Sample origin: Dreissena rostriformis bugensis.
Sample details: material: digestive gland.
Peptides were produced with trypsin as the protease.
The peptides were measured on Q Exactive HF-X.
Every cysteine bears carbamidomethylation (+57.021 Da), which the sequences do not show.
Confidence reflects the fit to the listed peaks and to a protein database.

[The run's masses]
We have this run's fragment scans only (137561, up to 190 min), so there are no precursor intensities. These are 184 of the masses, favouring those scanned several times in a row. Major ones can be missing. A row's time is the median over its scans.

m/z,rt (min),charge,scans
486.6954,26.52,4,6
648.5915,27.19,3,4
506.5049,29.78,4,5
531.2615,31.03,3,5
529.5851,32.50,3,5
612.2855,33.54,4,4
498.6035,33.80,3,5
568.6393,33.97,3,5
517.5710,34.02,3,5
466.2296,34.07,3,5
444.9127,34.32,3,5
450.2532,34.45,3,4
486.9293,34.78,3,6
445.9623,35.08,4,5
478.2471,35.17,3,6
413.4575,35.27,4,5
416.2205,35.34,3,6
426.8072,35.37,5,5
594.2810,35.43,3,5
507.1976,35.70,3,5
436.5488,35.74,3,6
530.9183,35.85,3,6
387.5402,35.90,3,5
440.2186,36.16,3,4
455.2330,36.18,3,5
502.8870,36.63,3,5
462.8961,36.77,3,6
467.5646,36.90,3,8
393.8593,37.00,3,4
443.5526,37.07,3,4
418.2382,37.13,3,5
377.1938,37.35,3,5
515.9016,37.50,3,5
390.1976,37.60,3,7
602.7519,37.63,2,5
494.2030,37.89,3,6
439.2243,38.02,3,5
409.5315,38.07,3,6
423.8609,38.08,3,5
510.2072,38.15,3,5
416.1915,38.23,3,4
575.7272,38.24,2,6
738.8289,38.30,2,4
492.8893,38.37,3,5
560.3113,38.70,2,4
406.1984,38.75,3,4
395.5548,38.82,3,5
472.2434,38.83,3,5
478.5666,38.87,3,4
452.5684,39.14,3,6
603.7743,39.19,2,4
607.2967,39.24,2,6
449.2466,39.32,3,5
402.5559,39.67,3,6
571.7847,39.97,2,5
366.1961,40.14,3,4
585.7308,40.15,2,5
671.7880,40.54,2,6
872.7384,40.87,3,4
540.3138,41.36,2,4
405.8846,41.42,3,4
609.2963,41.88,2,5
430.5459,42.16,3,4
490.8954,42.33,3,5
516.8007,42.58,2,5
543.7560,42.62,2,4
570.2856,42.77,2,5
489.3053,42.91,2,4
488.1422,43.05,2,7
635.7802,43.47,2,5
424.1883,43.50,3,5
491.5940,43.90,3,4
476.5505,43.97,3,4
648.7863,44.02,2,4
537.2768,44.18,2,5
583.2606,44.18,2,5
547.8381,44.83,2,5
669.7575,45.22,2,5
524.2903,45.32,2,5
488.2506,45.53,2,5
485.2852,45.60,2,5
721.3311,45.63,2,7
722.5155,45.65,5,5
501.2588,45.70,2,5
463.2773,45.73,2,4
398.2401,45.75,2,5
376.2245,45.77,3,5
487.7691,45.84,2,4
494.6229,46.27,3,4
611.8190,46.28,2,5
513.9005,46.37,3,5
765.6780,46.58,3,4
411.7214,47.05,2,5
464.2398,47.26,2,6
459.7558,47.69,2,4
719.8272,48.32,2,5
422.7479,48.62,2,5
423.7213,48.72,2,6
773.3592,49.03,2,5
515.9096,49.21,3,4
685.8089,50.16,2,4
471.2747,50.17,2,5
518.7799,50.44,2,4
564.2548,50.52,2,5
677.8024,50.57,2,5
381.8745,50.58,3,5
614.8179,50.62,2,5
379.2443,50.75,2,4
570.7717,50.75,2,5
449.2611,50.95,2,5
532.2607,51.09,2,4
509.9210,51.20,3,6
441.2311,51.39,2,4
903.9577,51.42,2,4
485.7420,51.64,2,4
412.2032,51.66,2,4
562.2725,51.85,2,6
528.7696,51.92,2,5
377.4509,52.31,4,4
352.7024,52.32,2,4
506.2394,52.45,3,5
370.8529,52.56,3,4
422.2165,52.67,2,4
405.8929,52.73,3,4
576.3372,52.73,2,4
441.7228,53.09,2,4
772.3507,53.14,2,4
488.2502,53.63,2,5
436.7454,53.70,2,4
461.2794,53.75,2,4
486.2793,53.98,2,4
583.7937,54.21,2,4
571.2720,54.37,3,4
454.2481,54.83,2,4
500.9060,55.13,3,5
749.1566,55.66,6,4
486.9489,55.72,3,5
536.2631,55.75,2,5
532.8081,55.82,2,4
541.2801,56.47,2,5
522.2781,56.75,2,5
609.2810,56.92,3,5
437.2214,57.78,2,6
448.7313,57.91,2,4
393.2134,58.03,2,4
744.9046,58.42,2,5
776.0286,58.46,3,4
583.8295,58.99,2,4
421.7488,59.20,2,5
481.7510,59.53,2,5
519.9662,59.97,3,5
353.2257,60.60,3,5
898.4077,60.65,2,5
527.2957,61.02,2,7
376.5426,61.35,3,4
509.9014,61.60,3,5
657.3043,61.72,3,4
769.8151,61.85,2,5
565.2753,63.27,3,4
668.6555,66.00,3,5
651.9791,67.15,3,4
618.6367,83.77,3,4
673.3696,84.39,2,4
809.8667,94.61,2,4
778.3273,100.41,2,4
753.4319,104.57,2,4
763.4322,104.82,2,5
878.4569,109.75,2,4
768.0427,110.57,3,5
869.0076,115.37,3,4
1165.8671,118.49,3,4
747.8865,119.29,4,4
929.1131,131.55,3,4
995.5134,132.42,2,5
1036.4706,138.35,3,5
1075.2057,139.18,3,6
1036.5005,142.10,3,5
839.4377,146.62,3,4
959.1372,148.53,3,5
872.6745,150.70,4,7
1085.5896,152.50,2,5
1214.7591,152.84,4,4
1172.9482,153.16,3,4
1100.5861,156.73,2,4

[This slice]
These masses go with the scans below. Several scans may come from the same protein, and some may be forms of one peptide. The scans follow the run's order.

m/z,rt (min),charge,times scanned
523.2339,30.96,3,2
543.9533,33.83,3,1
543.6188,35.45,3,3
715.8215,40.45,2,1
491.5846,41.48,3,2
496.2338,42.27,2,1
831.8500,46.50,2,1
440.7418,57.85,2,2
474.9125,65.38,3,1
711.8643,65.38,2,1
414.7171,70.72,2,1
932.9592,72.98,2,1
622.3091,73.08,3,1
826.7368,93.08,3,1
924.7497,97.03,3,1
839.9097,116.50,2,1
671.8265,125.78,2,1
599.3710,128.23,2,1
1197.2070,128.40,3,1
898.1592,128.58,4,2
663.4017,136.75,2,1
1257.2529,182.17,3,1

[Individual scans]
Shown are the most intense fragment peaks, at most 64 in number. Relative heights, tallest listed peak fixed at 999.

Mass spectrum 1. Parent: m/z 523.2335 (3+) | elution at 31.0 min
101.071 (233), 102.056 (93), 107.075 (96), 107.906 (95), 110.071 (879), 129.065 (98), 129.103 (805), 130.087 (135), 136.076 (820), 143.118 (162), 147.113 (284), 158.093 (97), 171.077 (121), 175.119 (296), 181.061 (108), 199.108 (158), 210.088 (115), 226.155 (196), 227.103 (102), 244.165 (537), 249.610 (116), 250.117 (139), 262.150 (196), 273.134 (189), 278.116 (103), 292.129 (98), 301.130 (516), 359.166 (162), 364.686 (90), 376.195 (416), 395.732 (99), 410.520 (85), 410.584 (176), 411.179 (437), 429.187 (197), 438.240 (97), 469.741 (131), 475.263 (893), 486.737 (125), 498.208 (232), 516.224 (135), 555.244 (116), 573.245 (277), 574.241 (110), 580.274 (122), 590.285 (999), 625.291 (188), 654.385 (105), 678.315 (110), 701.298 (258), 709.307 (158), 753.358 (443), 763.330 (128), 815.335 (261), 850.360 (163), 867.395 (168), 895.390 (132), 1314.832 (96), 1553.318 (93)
Fragment annotation: y1 +R (175.119); y2 +S (262.150); y3 +N (376.195); y4 +V (475.263); y5 +D (590.285); y6 +Y (753.358); y7 +N (867.395); b2 +HY (301.130); b3 +Q (429.187); b4 +S (516.224); b5 +G (573.245); b6 +Q (701.298); b7 +N (815.335); y1-NH3 (158.093); y3-NH3 (359.166); y7-NH3 (850.360); y11-H2O++ (625.291); b3-H2O (411.179); b4-H2O (498.208); b4-H2O++ (249.610); b5-H2O++ (278.116); a2 (273.134); YQ internal (292.129); Q immonium (101.071); H immonium (110.071); Y immonium (136.076)
Candidate: HYQSGQNYDVNSR (confidence 99%)
Protein: RNA helicase (DPMN_135998, A0A9D4JDD9, Dreissena polymorpha)

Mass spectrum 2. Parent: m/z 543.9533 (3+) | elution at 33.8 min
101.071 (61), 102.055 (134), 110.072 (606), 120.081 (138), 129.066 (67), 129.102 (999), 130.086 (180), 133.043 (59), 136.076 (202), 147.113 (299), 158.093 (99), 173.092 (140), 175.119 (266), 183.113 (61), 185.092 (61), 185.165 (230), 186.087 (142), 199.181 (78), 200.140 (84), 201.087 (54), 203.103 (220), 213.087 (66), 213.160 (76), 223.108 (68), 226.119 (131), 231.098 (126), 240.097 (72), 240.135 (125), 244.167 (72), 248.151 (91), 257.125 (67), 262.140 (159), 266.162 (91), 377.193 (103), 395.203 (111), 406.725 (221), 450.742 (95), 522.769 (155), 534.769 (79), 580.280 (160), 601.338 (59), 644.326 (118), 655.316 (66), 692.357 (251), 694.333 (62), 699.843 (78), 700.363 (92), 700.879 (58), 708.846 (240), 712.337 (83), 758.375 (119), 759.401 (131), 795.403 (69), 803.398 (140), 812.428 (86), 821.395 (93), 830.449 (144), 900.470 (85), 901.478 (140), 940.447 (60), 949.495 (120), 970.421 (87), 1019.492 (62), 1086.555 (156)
Fragment annotation: y1 +R (175.119); y7 (812.428); y7++ (406.725); y9++ +TM (522.769); y10++ +D (580.280); y11++ +K (644.326); y12++ +E (708.846); y13++ +V (758.375); b2 +IV (213.160); y1-NH3 (158.093); y7-NH3 (795.403); y12-H2O++ (699.843); a2 (185.165); E immonium (102.055)
Candidate: IVEKDTMPPTGERR as its M+1 isotope (confidence 99%)
Protein: RNA helicase (DPMN_135998, A0A9D4JDD9, Dreissena polymorpha)

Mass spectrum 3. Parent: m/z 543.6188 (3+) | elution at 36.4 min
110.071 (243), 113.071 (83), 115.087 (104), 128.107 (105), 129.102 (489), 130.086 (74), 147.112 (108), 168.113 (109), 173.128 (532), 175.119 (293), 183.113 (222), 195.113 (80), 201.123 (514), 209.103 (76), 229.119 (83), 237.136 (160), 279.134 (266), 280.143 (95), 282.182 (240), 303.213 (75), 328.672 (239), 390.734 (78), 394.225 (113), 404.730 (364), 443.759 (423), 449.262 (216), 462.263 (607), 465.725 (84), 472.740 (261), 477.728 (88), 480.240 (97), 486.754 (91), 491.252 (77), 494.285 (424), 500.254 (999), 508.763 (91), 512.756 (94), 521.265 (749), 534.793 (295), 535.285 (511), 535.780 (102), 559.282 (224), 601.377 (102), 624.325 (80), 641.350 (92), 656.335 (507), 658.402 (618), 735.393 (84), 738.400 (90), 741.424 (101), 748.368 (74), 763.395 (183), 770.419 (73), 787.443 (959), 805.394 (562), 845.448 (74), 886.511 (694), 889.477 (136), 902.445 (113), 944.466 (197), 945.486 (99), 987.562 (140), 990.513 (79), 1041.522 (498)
Fragment annotation: y1 +R (175.119); y5 (559.282); y5++ (280.143); y6 +P (656.335); y6++ (328.672); b6 (741.424); b9++ +TMP (535.780)
Candidate: RIVEKDTMPPTGER (confidence 60%)
Protein: RNA helicase (DPMN_135998, A0A9D4JDD9, Dreissena polymorpha), if the peptide is right
Probably co-isolated: VTVEGNALKR, 2+, precursor 543.82. Ions: b2 (201.123); y2 (303.213); y5 (601.377); y6 (658.402); y7 (787.443); y8 (886.511); y9 (987.562)

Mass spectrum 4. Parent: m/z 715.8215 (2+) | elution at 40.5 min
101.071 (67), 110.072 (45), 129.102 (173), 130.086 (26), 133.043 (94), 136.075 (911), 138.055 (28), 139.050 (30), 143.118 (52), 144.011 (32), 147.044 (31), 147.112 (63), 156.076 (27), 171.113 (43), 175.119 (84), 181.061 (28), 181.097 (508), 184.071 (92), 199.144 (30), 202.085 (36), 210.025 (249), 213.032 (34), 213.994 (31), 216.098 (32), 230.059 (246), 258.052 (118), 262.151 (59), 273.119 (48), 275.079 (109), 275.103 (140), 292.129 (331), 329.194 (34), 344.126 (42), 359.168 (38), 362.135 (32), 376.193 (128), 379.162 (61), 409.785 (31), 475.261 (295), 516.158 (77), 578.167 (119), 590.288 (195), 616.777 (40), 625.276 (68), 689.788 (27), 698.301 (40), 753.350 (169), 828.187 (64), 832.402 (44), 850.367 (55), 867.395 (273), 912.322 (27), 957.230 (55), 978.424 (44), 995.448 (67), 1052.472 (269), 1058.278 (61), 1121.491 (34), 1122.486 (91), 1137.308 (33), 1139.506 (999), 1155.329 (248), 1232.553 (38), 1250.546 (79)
Relative to scan 1, the neutral mass is about 137.05 Da lighter. Recurring here: scan 1's y1, y2, y3, y4, y5, y6 and y7. Moved by the same mass: that scan's b3 to 292.129 (b2 here).
Fragment annotation: y1 +R (175.119); y2 +S (262.151); y3 +N (376.193); y4 +V (475.261); y5 +D (590.288); y6 +Y (753.350); y7 +N (867.395); y8 +Q (995.448); y9 +G (1052.472); y10 +S (1139.506); b2 +YQ (292.129); b3 +S (379.162); y3-NH3 (359.168); y7-NH3 (850.367); y8-NH3 (978.424); y10-H2O (1121.491); y10-NH3 (1122.486); y11-NH3 (1250.546); y11-H2O++ (625.276); b2-NH3 (275.103); b3-NH3 (362.135); QS internal (216.098); QSG internal (273.119); Q immonium (101.071); Y immonium (136.075)
Candidate: YQSGQNYDVNSR (confidence 99%)
Protein: RNA helicase (DPMN_135998, A0A9D4JDD9, Dreissena polymorpha)

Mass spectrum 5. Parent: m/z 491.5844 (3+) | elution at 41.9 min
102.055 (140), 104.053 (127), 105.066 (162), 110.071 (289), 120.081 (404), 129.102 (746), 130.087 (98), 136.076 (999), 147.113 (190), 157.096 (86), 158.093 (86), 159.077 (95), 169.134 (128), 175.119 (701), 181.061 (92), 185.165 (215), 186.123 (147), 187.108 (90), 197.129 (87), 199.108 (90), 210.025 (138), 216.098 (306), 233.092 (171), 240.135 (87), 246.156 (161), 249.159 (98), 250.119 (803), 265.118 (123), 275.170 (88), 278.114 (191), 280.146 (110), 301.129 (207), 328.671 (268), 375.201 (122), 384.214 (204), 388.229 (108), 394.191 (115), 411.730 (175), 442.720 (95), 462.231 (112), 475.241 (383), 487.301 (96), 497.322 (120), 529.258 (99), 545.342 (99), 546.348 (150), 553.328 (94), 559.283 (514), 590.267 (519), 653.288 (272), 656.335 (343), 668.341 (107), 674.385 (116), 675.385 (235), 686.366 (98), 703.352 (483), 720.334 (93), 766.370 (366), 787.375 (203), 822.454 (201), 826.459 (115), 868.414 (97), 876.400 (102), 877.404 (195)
Fragment annotation: y1 +R (175.119); y4 +TGE (462.231); y5 +P (559.283); y5++ (280.146); y6 +P (656.335); y6++ (328.671); y7 +M (787.375); y7++ (394.191); b6 (686.366); y1-NH3 (158.093); a2 (185.165); E immonium (102.055); M immonium (104.053)
Candidate: IVEKDTMPPTGER (confidence 90%)
Protein: RNA helicase (DPMN_135998, A0A9D4JDD9, Dreissena polymorpha)

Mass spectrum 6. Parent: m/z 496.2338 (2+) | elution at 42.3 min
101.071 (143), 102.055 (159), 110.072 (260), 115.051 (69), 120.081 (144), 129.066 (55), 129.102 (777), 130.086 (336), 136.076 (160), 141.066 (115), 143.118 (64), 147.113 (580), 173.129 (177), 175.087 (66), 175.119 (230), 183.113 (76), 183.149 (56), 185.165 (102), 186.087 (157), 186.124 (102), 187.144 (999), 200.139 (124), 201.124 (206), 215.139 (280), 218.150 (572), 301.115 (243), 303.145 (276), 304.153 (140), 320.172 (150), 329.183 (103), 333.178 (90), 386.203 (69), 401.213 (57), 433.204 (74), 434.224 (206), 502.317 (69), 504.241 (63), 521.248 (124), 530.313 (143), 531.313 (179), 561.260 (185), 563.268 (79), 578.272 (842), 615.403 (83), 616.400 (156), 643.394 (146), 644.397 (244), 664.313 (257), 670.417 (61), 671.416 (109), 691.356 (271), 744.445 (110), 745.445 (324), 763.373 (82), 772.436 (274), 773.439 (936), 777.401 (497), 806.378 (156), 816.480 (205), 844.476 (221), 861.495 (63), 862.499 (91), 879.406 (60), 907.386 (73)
Fragment annotation: y1 +R (175.119); y4 +SQM (521.248); y5 +G (578.272); y6 +I (691.356); y7 +D (806.378); b2 +GG (115.051); b3 +A (186.087); b4 +D (301.115); Q immonium (101.071)
Candidate: GGADIGSQMR (confidence 99%)
Protein: RNA helicase (DPMN_135998, A0A9D4JDD9, Dreissena polymorpha)

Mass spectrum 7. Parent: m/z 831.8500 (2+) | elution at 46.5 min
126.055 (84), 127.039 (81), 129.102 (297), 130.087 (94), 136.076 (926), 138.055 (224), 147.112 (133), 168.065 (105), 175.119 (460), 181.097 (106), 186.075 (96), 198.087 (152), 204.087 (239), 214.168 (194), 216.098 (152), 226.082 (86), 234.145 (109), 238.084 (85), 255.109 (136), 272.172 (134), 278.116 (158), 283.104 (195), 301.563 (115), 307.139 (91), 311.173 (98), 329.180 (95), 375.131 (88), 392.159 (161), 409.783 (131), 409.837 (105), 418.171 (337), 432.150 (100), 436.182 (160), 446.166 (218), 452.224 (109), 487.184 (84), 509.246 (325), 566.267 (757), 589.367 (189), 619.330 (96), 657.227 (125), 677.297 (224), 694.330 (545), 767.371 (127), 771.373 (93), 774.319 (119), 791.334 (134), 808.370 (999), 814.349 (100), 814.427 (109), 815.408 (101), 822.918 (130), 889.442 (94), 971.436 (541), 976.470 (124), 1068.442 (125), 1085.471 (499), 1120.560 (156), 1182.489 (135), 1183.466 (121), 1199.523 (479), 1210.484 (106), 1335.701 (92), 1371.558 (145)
Fragment annotation: y1 +R (175.119); y4 +GGY (452.224); y5 +G (509.246); y6 +G (566.267); y7 +Q (694.330); y8 +N (808.370); y9 +Y (971.436); y10 +N (1085.471); y11 +N (1199.523); y7-NH3 (677.297); y8-NH3 (791.334); y10-NH3 (1068.442); y11-NH3 (1182.489); b3-H2O (226.082); b4-H2O (283.104); b5-H2O (446.166); a3 (216.098); YN internal (278.116); YNN internal (392.159); Y immonium (136.076)
Candidate: EGGGYNNYNQGGGGYR (confidence 99%)
Protein: RNA helicase (DPMN_135998, A0A9D4JDD9, Dreissena polymorpha)

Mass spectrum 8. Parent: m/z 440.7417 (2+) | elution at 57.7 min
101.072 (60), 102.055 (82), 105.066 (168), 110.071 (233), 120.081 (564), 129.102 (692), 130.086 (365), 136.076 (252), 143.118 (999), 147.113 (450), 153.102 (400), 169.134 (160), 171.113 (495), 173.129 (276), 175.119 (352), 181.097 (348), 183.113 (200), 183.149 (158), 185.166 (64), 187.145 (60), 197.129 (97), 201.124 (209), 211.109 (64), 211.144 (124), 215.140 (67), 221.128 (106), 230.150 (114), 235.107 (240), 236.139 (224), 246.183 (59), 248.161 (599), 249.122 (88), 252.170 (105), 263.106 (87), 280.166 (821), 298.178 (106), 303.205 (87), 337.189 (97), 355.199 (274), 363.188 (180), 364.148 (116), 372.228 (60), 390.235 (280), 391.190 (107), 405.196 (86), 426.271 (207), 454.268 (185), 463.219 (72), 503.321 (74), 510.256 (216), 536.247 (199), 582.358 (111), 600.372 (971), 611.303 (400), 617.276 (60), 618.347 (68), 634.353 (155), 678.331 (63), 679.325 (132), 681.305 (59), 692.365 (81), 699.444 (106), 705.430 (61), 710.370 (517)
Fragment annotation: y1 +K (147.113); y2 +T (248.161); y3 +D (363.188); y4 +F (510.256); y5 +T (611.303); y6 +V (710.370); b2 +AV (171.113); y1-H2O (129.102); y1-NH3 (130.086); y2-H2O (230.150); y6-H2O (692.365); b2-H2O (153.102); b3-H2O (252.170); a2 (143.118); TFD internal (364.148); VTFD internal (463.219); F immonium (120.081)
Candidate: AVVTFDTK (confidence 98%)
Protein: peptidylprolyl isomerase (DPMN_014399, A0A9D4NBN1, Dreissena polymorpha)

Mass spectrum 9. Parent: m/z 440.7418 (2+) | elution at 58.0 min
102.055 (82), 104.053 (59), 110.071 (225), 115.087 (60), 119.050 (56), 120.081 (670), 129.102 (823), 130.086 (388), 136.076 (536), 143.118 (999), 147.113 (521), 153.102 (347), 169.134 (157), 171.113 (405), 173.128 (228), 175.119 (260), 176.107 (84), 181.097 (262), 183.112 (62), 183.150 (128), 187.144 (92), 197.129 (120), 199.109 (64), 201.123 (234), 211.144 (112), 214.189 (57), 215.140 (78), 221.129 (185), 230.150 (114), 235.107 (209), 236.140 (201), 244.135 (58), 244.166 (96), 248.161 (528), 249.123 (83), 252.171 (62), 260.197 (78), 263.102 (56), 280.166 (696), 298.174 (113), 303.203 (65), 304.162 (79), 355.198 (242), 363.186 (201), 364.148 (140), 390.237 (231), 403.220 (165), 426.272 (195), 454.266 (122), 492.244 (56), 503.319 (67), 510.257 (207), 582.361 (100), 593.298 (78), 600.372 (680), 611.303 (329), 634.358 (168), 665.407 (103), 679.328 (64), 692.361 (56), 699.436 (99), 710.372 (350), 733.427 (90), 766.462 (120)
The same precursor as scan 8 and at about the same time. Recurring here: scan 8's b2, y1, y2, y3, y4, y5 and y6.
Fragment annotation: y1 +K (147.113); y2 +T (248.161); y3 +D (363.186); y4 +F (510.257); y5 +T (611.303); y6 +V (710.372); b2 +AV (171.113); y1-H2O (129.102); y1-NH3 (130.086); y2-H2O (230.150); y4-H2O (492.244); y5-H2O (593.298); y6-H2O (692.361); b2-H2O (153.102); b3-H2O (252.171); a2 (143.118); TFD internal (364.148); F immonium (120.081)
Candidate: AVVTFDTK (confidence 99%)
Protein: peptidylprolyl isomerase (DPMN_014399, A0A9D4NBN1, Dreissena polymorpha)

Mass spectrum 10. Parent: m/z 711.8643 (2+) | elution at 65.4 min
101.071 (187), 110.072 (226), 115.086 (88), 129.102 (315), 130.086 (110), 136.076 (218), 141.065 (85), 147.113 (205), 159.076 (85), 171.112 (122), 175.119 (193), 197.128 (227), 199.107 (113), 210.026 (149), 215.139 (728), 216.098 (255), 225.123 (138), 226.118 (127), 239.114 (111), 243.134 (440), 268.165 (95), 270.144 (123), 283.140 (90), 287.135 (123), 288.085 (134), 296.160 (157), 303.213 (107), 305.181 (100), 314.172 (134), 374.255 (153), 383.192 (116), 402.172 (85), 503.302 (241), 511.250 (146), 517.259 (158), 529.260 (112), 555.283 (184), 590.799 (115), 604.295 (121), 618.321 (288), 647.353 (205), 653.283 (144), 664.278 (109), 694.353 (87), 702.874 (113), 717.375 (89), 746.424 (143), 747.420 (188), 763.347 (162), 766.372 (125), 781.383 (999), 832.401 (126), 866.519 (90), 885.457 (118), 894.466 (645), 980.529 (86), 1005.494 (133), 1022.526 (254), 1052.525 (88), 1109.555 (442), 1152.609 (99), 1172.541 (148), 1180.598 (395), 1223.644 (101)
Fragment annotation: y1 +K (147.113); y2 +R (303.213); y3 +A (374.255); y5 +DE (618.321); y6 +Y (781.383); y7 +I (894.466); y8 +Q (1022.526); y9 +S (1109.555); y9++ (555.283); y10 +A (1180.598); y10++ (590.799); b2 +EL (243.134); b3 +A (314.172); b5 +SQ (529.260); y1-H2O (129.102); y1-NH3 (130.086); y8-NH3 (1005.494); b2-H2O (225.123); b3-H2O (296.160); b4-H2O (383.192); b5-H2O (511.250); a2 (215.139); AS-H2O internal (141.065); AS internal (159.076); SQ internal (216.098); ASQ internal (287.135); Q immonium (101.071); Y immonium (136.076)
Candidate: ELASQIYDEARK (confidence 99%)
Protein: RNA helicase (DPMN_135998, A0A9D4JDD9, Dreissena polymorpha)

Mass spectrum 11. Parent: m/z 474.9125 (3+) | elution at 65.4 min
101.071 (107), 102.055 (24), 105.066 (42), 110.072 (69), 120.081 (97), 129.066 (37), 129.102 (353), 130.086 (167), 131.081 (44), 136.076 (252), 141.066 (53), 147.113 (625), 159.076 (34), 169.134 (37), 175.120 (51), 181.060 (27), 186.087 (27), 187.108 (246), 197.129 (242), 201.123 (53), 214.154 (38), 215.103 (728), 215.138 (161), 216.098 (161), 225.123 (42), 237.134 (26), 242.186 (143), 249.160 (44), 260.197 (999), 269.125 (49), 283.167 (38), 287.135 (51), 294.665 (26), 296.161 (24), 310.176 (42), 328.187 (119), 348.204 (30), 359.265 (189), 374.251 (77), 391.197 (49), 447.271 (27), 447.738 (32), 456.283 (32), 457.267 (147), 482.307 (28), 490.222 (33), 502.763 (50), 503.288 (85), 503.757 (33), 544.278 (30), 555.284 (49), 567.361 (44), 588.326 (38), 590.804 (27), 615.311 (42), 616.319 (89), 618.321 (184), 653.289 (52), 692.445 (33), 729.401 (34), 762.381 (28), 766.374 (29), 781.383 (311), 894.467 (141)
Same neutral mass as scan 10, in a different charge state and at about the same time. Recurring here: scan 10's y1, y3, y5, y6, y7, y9++ and y10++.
Fragment annotation: y1 +K (147.113); y3 +AR (374.251); y5 +DE (618.321); y6 +Y (781.383); y6++ (391.197); y7 +I (894.467); y7++ (447.738); y9++ +SQ (555.284); y10++ +A (590.804); y1-H2O (129.102); y1-NH3 (130.086); y8-H2O++ (502.763); b2-H2O (225.123); b3-H2O (296.161); a1 (102.055); a2 (215.138); ASQ-H2O internal (269.125); ASQ internal (287.135); Q immonium (101.071); Y immonium (136.076)
Candidate: ELASQIYDEARK (confidence 99%)
Protein: RNA helicase (DPMN_135998, A0A9D4JDD9, Dreissena polymorpha)
Probably co-isolated: TNRPFLPIHVVK, 3+, precursor 474.29. Ions: b2 (216.098); y4 (482.307); b5 (616.319); y6 (692.445); b6 (729.401)

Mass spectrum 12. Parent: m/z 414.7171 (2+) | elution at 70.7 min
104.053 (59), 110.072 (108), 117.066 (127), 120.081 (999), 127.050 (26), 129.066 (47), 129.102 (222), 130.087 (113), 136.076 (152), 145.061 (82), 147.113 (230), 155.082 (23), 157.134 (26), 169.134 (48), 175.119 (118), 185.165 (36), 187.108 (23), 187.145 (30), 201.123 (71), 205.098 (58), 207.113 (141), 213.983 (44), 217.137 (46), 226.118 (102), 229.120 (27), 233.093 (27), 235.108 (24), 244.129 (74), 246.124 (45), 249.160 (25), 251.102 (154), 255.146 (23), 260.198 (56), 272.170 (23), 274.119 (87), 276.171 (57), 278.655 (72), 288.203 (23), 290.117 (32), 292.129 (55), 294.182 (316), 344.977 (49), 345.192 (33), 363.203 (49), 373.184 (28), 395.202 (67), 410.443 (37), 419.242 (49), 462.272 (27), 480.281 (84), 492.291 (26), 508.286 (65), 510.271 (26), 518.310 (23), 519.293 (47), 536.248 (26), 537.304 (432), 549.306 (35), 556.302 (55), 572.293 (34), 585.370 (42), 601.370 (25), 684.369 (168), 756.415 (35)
Fragment annotation: y1 +K (147.113); y2 +F (294.182); y4 +SV (480.281); y5 +G (537.304); y6 +F (684.369); b2 +GS (145.061); b3 +F (292.129); y1-H2O (129.102); y1-NH3 (130.087); y2-H2O (276.171); y4-H2O (462.272); y5-H2O (519.293); b2-H2O (127.050); b3-H2O (274.119); a2 (117.066); SV internal (187.108); FG internal (205.098); SF-CO internal (207.113); GSV-H2O internal (226.118); SF internal (235.108); GSV internal (244.129); F immonium (120.081)
Candidate: GSFGSVFK (confidence 99%)
Protein: non-specific serine/threonine protein kinase (DPMN_135117, A0A9D4FYK3, Dreissena polymorpha)

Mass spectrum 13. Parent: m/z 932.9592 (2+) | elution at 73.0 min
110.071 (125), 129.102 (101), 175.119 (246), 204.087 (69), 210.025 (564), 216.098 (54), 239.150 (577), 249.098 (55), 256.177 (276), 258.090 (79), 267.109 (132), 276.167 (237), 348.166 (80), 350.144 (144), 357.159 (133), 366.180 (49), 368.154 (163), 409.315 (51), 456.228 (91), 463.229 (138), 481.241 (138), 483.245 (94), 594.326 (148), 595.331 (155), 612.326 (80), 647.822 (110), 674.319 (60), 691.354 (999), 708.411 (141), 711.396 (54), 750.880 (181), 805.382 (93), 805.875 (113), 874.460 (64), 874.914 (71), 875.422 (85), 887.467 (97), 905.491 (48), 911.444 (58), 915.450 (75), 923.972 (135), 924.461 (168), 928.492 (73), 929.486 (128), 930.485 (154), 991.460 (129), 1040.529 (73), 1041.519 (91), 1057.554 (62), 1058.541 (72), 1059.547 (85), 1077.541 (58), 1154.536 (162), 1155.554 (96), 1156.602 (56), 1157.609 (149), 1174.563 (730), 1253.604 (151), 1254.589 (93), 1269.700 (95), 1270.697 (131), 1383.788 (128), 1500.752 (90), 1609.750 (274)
Relative to scan 6, the neutral mass is about 873.45 Da heavier. Shared peaks include that scan's y1 and y6. Shifted by that mass: scan 6's b3 to 1059.547 (b10 here), b4 to 1174.563 (b11 here).
Fragment annotation: y1 +R (175.119); y6 (691.354); y10 (991.460); y11 +Y (1154.536); y12 +V (1253.604); y15 +PCV (1609.750); y15++ (805.382); b2 +VR (256.177); b5 +PCV (612.326); b6 +V (711.396); b7 +Y (874.460); b10 +GGA (1059.547); b11 +D (1174.563); y6-NH3 (674.319); y16-NH3++ (874.914); b2-NH3 (239.150); b5-H2O (594.326); b10-H2O (1041.519); prec-H2O++ (923.972); prec-NH3++ (924.461); SQ internal (216.098); PC internal (258.090); PCV internal (357.159); PCVV internal (456.228); y16-NH3++ M+1 (875.422)
Candidate: VRPCVVYGGADIGSQMR (confidence 90%)
Protein: RNA helicase (DPMN_135998, A0A9D4JDD9, Dreissena polymorpha)

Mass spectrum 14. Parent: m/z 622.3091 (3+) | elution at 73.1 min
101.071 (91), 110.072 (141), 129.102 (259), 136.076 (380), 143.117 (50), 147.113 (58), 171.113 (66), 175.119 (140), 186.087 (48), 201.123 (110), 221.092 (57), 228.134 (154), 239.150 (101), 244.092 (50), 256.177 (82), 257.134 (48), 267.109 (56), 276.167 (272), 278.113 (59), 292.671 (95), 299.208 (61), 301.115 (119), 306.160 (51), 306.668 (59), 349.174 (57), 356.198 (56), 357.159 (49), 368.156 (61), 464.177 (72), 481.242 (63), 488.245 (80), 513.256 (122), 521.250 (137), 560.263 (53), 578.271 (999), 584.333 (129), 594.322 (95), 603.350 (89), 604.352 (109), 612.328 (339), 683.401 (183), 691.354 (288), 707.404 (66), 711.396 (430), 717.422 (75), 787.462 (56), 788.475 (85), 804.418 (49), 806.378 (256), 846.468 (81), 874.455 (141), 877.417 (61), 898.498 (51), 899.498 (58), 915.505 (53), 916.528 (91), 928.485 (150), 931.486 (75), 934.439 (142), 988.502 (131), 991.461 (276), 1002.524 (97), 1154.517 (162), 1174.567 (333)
The same neutral mass as scan 13, in a different charge state and at about the same time. Recurring here: that scan's b5, b6, b7, b11, y1, y6, y10 and y11.
Fragment annotation: y1 +R (175.119); y2 +M (306.160); y4 +SQ (521.250); y5 +G (578.271); y6 +I (691.354); y7 +D (806.378); y8 +A (877.417); y9 +G (934.439); y10 +G (991.461); y11 +Y (1154.517); b2 +VR (256.177); b4 +PC (513.256); b4++ (257.134); b5 +V (612.328); b5++ (306.668); b6 +V (711.396); b6++ (356.198); b7 +Y (874.455); b8 +G (931.486); b9 +G (988.502); b11 +AD (1174.567); y5-H2O (560.263); b2-NH3 (239.150); b5-H2O (594.322); a5 (584.333); a6 (683.401); a7 (846.468); IG-CO internal (143.117); IG internal (171.113); GGA internal (186.087); YG internal (221.092); GAD internal (244.092); YGG internal (278.113); GGAD internal (301.115); PCV internal (357.159); Q immonium (101.071); Y immonium (136.076)
Candidate: VRPCVVYGGADIGSQMR (confidence 99%)
Protein: RNA helicase (DPMN_135998, A0A9D4JDD9, Dreissena polymorpha)

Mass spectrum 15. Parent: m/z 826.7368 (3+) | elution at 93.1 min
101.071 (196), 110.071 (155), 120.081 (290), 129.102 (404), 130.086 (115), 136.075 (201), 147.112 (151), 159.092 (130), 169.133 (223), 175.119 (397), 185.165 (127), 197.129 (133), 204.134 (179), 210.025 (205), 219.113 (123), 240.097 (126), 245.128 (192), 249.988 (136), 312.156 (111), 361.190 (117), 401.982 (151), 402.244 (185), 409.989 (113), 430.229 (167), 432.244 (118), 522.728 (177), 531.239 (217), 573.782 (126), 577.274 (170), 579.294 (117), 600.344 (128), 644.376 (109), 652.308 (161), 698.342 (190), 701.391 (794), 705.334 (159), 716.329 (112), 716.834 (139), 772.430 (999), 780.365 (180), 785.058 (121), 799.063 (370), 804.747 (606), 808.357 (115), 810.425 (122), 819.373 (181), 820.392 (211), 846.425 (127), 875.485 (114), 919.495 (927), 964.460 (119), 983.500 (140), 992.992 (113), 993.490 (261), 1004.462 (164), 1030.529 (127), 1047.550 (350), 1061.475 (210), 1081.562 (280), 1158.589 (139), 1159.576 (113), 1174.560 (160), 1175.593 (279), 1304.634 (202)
Fragment annotation: none made
Candidate: unassigned

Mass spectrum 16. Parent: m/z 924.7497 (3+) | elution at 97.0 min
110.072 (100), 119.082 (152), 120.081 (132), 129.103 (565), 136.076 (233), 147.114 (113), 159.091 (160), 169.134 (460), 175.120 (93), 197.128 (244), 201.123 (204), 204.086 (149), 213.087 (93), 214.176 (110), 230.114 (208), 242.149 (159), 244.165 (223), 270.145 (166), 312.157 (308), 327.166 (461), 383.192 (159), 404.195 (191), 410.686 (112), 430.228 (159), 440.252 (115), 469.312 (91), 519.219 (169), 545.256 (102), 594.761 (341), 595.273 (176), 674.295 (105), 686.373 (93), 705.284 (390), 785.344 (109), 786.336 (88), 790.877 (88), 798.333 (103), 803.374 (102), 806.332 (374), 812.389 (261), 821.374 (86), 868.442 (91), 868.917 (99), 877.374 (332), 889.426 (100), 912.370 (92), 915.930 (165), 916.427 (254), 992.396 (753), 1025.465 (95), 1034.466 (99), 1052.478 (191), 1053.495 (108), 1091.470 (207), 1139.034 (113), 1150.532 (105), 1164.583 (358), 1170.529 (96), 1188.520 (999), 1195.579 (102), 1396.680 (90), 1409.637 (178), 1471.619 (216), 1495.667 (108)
Fragment annotation: y1 +K (147.114); y2 +P (244.165); y3 +C (404.195); y4 +D (519.219); y6 +GE (705.284); y7 +T (806.332); y8 +A (877.374); y9 +D (992.396); y10 +V (1091.470); y11 +P (1188.520); y11++ (594.761); b8 (821.374); b13 (1471.619); b19++ (1034.466); y1-H2O (129.103); b8-H2O (803.374); b19-H2O++ (1025.465); PV-CO internal (169.134); PV internal (197.128); ATG internal (230.114); PVD internal (312.157); PVDA internal (383.192); F immonium (120.081); Y immonium (136.076)
Candidate: SSNTGINFDKYEDIPVDATGEDCPK (confidence 99%)
Protein: RNA helicase (DPMN_135998, A0A9D4JDD9, Dreissena polymorpha)

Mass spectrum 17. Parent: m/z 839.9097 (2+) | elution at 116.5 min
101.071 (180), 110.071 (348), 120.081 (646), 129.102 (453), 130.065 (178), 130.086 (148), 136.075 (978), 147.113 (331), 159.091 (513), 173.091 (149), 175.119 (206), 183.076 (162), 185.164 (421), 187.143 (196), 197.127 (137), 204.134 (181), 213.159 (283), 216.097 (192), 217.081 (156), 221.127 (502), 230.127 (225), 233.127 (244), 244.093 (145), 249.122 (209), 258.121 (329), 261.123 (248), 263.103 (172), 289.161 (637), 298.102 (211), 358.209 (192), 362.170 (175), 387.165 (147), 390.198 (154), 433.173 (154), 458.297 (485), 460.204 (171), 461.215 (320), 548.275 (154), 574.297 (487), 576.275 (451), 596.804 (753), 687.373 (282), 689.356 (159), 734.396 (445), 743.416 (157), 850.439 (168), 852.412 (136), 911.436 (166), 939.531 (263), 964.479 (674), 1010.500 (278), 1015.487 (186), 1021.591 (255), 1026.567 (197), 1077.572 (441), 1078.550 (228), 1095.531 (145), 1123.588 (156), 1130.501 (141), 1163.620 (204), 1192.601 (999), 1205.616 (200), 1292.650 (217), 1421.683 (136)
Fragment annotation: none made
Candidate: unidentified

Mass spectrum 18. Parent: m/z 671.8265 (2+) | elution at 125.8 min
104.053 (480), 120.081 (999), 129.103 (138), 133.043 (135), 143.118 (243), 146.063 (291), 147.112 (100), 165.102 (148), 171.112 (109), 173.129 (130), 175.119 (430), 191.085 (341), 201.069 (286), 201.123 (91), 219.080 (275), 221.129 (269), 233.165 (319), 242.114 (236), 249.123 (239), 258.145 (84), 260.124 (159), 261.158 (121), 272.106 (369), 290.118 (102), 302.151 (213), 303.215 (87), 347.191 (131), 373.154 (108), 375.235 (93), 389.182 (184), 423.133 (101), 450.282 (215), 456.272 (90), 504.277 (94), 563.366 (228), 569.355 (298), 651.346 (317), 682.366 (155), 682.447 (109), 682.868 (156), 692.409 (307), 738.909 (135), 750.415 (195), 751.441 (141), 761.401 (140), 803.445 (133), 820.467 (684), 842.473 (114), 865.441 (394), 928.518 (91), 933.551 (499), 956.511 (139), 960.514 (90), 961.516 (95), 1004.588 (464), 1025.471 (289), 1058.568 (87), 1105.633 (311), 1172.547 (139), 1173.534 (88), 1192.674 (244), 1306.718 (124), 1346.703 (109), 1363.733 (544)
Fragment annotation: y1 +R (175.119); y3 +TV (375.235); y4 +E (504.277); y5 +F (651.346); y6 +V (750.415); y7 +D (865.441); y8 +C (1025.471); y9 +F (1172.547); b2 +GI (171.112); a2 (143.118); FCD internal (423.133); F immonium (120.081); C(cam) immonium (133.043)
Candidate: GIFCDVFETVR (confidence 99%)
Protein: Apple domain-containing protein (DPMN_086102, A0A9D3YG82, Dreissena polymorpha)
Probably co-isolated: MSATFIGNSTAIQELFKR, 3+, precursor 672.02. Ions: b2 (219.080); b3 (290.118); y2 (303.215); y3 (450.282); y4 (563.366); y5 (692.409); y6 (820.467); y7 (933.551); y8 (1004.588); y9 (1105.633); y10 (1192.674); y11 (1306.718); y12 (1363.733)

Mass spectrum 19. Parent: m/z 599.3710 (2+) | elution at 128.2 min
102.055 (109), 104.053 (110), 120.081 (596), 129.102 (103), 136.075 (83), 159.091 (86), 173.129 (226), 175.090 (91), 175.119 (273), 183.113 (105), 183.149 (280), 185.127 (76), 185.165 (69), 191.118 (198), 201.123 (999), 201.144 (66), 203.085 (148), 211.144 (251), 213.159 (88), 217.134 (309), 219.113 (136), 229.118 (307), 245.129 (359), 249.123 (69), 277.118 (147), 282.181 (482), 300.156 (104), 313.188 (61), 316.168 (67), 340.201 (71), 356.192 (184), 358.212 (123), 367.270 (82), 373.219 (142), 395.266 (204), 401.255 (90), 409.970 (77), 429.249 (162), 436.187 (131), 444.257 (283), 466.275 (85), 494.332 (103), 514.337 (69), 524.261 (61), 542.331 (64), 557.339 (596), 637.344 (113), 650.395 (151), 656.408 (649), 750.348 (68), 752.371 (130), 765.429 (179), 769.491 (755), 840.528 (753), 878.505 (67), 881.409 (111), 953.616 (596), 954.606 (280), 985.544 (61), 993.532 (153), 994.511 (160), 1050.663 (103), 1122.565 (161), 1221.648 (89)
Fragment annotation: y1 +R (175.119); y3 +PT (373.219); y4 +A (444.257); y5 +L (557.339); y6 +V (656.408); y7 +L (769.491); y8 +A (840.528); y9 +L (953.616); y10 +P (1050.663); b2 +FP (245.129); b3 +L (358.212); b4 +A (429.249); b5 +L (542.331); y3-NH3 (356.192); b3-H2O (340.201); a2 (217.134); a4 (401.255); a5 (514.337); PL-CO internal (183.149); LA internal (185.127); LV-CO internal (185.165); PL internal (211.144); LV internal (213.159); PLA internal (282.181); PLAL internal (395.266); PLALV internal (494.332); F immonium (120.081)
Candidate: FPLALVLAPTR (confidence 99%)
Protein: RNA helicase (DPMN_135998, A0A9D4JDD9, Dreissena polymorpha)

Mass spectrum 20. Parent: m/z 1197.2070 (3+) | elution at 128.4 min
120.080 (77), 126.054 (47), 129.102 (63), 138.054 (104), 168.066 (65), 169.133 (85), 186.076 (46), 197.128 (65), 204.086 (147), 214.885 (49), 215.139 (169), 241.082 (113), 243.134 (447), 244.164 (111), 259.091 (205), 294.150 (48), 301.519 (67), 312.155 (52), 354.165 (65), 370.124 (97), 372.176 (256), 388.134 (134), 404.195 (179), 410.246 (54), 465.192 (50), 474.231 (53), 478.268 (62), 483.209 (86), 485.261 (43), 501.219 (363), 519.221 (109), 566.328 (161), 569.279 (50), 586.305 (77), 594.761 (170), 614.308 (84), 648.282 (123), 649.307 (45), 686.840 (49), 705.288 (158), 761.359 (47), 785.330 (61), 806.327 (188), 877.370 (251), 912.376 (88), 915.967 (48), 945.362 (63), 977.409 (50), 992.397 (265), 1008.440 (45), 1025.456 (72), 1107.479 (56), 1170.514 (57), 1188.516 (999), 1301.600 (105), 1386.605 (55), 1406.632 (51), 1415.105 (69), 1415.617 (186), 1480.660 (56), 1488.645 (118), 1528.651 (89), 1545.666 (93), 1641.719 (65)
Compared with scan 16, the neutral mass is about 817.37 Da heavier. The peaks in common include scan 16's y3, y4, y6, y7, y8, y9, y11 and y11++.
Fragment annotation: y2 +PK (244.164); y3 +C (404.195); y4 +D (519.221); y6 +GE (705.288); y7 +T (806.327); y8 +A (877.370); y9 +D (992.397); y11 +PV (1188.516); y11++ (594.761); y12 +I (1301.600); y14 +ED (1545.666); y25++ (1386.605); y27++ +FG (1488.645); b2 +IE (243.134); b3 +E (372.176); b4 +E (501.219); b5 +L (614.308); b6 +F (761.359); y1-H2O (129.102); y11-H2O (1170.514); y14-NH3 (1528.651); b3-H2O (354.165); b4-H2O (483.209); a2 (215.139); a5 (586.305); PV-CO internal (169.133); PV internal (197.128); EE-H2O internal (241.082); EE internal (259.091); PVD internal (312.155); EEE-H2O internal (370.124); EEE internal (388.134); F immonium (120.080)
Candidate: IEEELFGSSNTGINFDKYEDIPVDATGEDCPK (confidence 99%)
Protein: RNA helicase (DPMN_135998, A0A9D4JDD9, Dreissena polymorpha)

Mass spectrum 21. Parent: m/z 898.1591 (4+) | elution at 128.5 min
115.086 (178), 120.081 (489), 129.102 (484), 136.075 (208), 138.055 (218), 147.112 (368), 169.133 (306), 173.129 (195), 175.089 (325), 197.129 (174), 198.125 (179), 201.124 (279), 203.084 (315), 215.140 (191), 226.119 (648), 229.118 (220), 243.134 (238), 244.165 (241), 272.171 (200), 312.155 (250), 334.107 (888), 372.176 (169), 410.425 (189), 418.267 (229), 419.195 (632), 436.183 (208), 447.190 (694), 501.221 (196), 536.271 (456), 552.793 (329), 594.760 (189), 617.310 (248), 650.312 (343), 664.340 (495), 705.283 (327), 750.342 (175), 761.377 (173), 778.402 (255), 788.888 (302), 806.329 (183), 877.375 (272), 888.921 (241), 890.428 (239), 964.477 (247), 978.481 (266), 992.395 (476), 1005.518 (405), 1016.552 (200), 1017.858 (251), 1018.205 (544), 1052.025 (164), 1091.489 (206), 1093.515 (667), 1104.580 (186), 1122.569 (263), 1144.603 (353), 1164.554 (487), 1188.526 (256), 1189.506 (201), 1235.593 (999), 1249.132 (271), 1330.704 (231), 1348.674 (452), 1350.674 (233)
The same neutral mass as scan 20, in a different charge state and at about the same time. Shared peaks include scan 20's b4, y2, y6, y7, y8, y9, y11 and y11++.
Fragment annotation: y1 +K (147.112); y2 +P (244.165); y6 (705.283); y7 +T (806.329); y8 +A (877.375); y9 +D (992.395); y10 +V (1091.489); y11 +P (1188.526); y11++ (594.760); b2 +IE (243.134); b3 +E (372.176); b4 +E (501.221); b6 +LF (761.377); y1-H2O (129.102); a2 (215.140); PVD internal (312.155); F immonium (120.081); Y immonium (136.075)
Candidate: IEEELFGSSNTGINFDKYEDIPVDATGEDCPK (confidence 90%)
Protein: RNA helicase (DPMN_135998, A0A9D4JDD9, Dreissena polymorpha)

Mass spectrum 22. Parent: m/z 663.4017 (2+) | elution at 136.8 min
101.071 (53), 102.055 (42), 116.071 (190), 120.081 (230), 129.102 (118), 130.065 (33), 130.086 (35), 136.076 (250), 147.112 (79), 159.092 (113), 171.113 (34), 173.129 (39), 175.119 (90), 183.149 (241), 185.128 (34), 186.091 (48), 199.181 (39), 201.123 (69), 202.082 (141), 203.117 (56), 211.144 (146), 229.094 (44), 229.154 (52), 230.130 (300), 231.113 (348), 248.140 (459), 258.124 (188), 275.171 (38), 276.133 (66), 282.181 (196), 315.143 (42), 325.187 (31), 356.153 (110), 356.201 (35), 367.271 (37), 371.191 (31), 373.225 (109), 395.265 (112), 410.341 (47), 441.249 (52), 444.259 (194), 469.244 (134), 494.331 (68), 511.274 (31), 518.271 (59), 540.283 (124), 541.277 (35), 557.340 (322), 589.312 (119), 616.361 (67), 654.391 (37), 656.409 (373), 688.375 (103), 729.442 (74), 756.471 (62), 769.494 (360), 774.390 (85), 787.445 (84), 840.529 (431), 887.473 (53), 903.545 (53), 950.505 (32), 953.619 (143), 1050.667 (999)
Relative to scan 19, the neutral mass is about 128.06 Da heavier. Shared peaks include that scan's y1, y4, y5, y6, y7, y8, y9 and y10.
Fragment annotation: y1 +R (175.119); y4 +APT (444.259); y5 +L (557.340); y6 +V (656.409); y7 +L (769.494); y8 +A (840.529); y9 +L (953.619); y10 +P (1050.667); b2 +QF (276.133); b2-H2O (258.124); b4-NH3 (469.244); b5-NH3 (540.283); a1 (101.071); a2 (248.140); prec-H2O++ (654.391); PL-CO internal (183.149); LA internal (185.128); PL internal (211.144); PLA internal (282.181); PLAL internal (395.265); PLALV internal (494.331); F immonium (120.081)
Candidate: QFPLALVLAPTR (confidence 99%)
Protein: RNA helicase (DPMN_135998, A0A9D4JDD9, Dreissena polymorpha)

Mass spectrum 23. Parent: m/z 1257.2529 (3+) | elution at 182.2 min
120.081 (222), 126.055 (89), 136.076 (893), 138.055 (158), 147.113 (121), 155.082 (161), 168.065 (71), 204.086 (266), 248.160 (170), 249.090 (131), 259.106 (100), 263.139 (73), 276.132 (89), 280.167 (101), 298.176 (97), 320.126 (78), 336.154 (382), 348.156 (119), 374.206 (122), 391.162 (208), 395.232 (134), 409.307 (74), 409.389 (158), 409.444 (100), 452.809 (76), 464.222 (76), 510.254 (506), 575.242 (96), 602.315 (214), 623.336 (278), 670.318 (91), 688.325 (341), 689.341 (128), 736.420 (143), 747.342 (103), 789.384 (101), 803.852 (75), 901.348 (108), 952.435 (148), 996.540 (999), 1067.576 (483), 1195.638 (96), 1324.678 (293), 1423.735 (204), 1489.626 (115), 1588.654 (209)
Fragment annotation: y1 +K (147.113); y2 +T (248.160); y3 +F (395.232); y4 +D (510.254); y5 +L (623.336); y6 +L (736.420); y8 +PY (996.540); y9 +A (1067.576); y10 +Q (1195.638); y11 +E (1324.678); y12 +V (1423.735); b2 +FQ (276.132); b3 +D (391.162); b2-NH3 (259.106); YV internal (263.139); PYL internal (374.206); PYLLD internal (602.315); F immonium (120.081); Y immonium (136.076)
Candidate: FQDPTITYSDDGYVYYLATMVEQAPYLLDFTK as its M+2 isotope (confidence 90%)
Protein: Apple domain-containing protein (DPMN_086102, A0A9D3YG82, Dreissena polymorpha)

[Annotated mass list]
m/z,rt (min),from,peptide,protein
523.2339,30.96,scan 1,HYQSGQNYDVNSR,RNA helicase (A0A9D4JDD9)
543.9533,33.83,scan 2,IVEKDTMPPTGERR as its M+1 isotope,RNA helicase (A0A9D4JDD9)
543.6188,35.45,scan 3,RIVEKDTMPPTGER (uncertain),"RNA helicase (A0A9D4JDD9), if the peptide is right"
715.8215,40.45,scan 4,YQSGQNYDVNSR,RNA helicase (A0A9D4JDD9)
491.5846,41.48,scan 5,IVEKDTMPPTGER,RNA helicase (A0A9D4JDD9)
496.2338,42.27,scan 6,GGADIGSQMR,RNA helicase (A0A9D4JDD9)
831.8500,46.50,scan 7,EGGGYNNYNQGGGGYR,RNA helicase (A0A9D4JDD9)
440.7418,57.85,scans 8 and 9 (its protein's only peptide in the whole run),AVVTFDTK,peptidylprolyl isomerase (A0A9D4NBN1) (rests on one peptide)
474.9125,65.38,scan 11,ELASQIYDEARK,RNA helicase (A0A9D4JDD9)
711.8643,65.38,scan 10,ELASQIYDEARK,RNA helicase (A0A9D4JDD9)
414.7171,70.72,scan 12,GSFGSVFK,non-specific serine/threonine protein kinase (A0A9D4FYK3)
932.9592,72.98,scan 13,VRPCVVYGGADIGSQMR,RNA helicase (A0A9D4JDD9)
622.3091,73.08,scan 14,VRPCVVYGGADIGSQMR,RNA helicase (A0A9D4JDD9)
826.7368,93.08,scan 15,unassigned,-
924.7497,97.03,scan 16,SSNTGINFDKYEDIPVDATGEDCPK,RNA helicase (A0A9D4JDD9)
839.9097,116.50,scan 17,unassigned,-
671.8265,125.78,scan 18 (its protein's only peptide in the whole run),GIFCDVFETVR,Apple domain-containing protein (A0A9D3YG82) (rests on one peptide)
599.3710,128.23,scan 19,FPLALVLAPTR,RNA helicase (A0A9D4JDD9)
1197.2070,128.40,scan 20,IEEELFGSSNTGINFDKYEDIPVDATGEDCPK,RNA helicase (A0A9D4JDD9)
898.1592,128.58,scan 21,IEEELFGSSNTGINFDKYEDIPVDATGEDCPK,RNA helicase (A0A9D4JDD9)
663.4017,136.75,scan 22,QFPLALVLAPTR,RNA helicase (A0A9D4JDD9)
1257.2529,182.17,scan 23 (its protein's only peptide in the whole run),FQDPTITYSDDGYVYYLATMVEQAPYLLDFTK as its M+2 isotope,Apple domain-containing protein (A0A9D3YG82) (rests on one peptide)

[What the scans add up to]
- Scans 1, 2, 4, 5, 6, 7, 10, 11, 13, 14, 16, 19, 20, 21 and 22: 12 peptides of RNA helicase (DPMN_135998, A0A9D4JDD9, Dreissena polymorpha). These scans cover residues 63-78, 217-229, 259-290, 379-402, 409-425 and 478-491 of its 784 residues. Scan 3 may belong here too.
- Scans 18 and 23: 2 peptides of Apple domain-containing protein (DPMN_086102, A0A9D3YG82, Dreissena polymorpha). These scans cover residues 773-783 and 906-937 of its 1424 residues.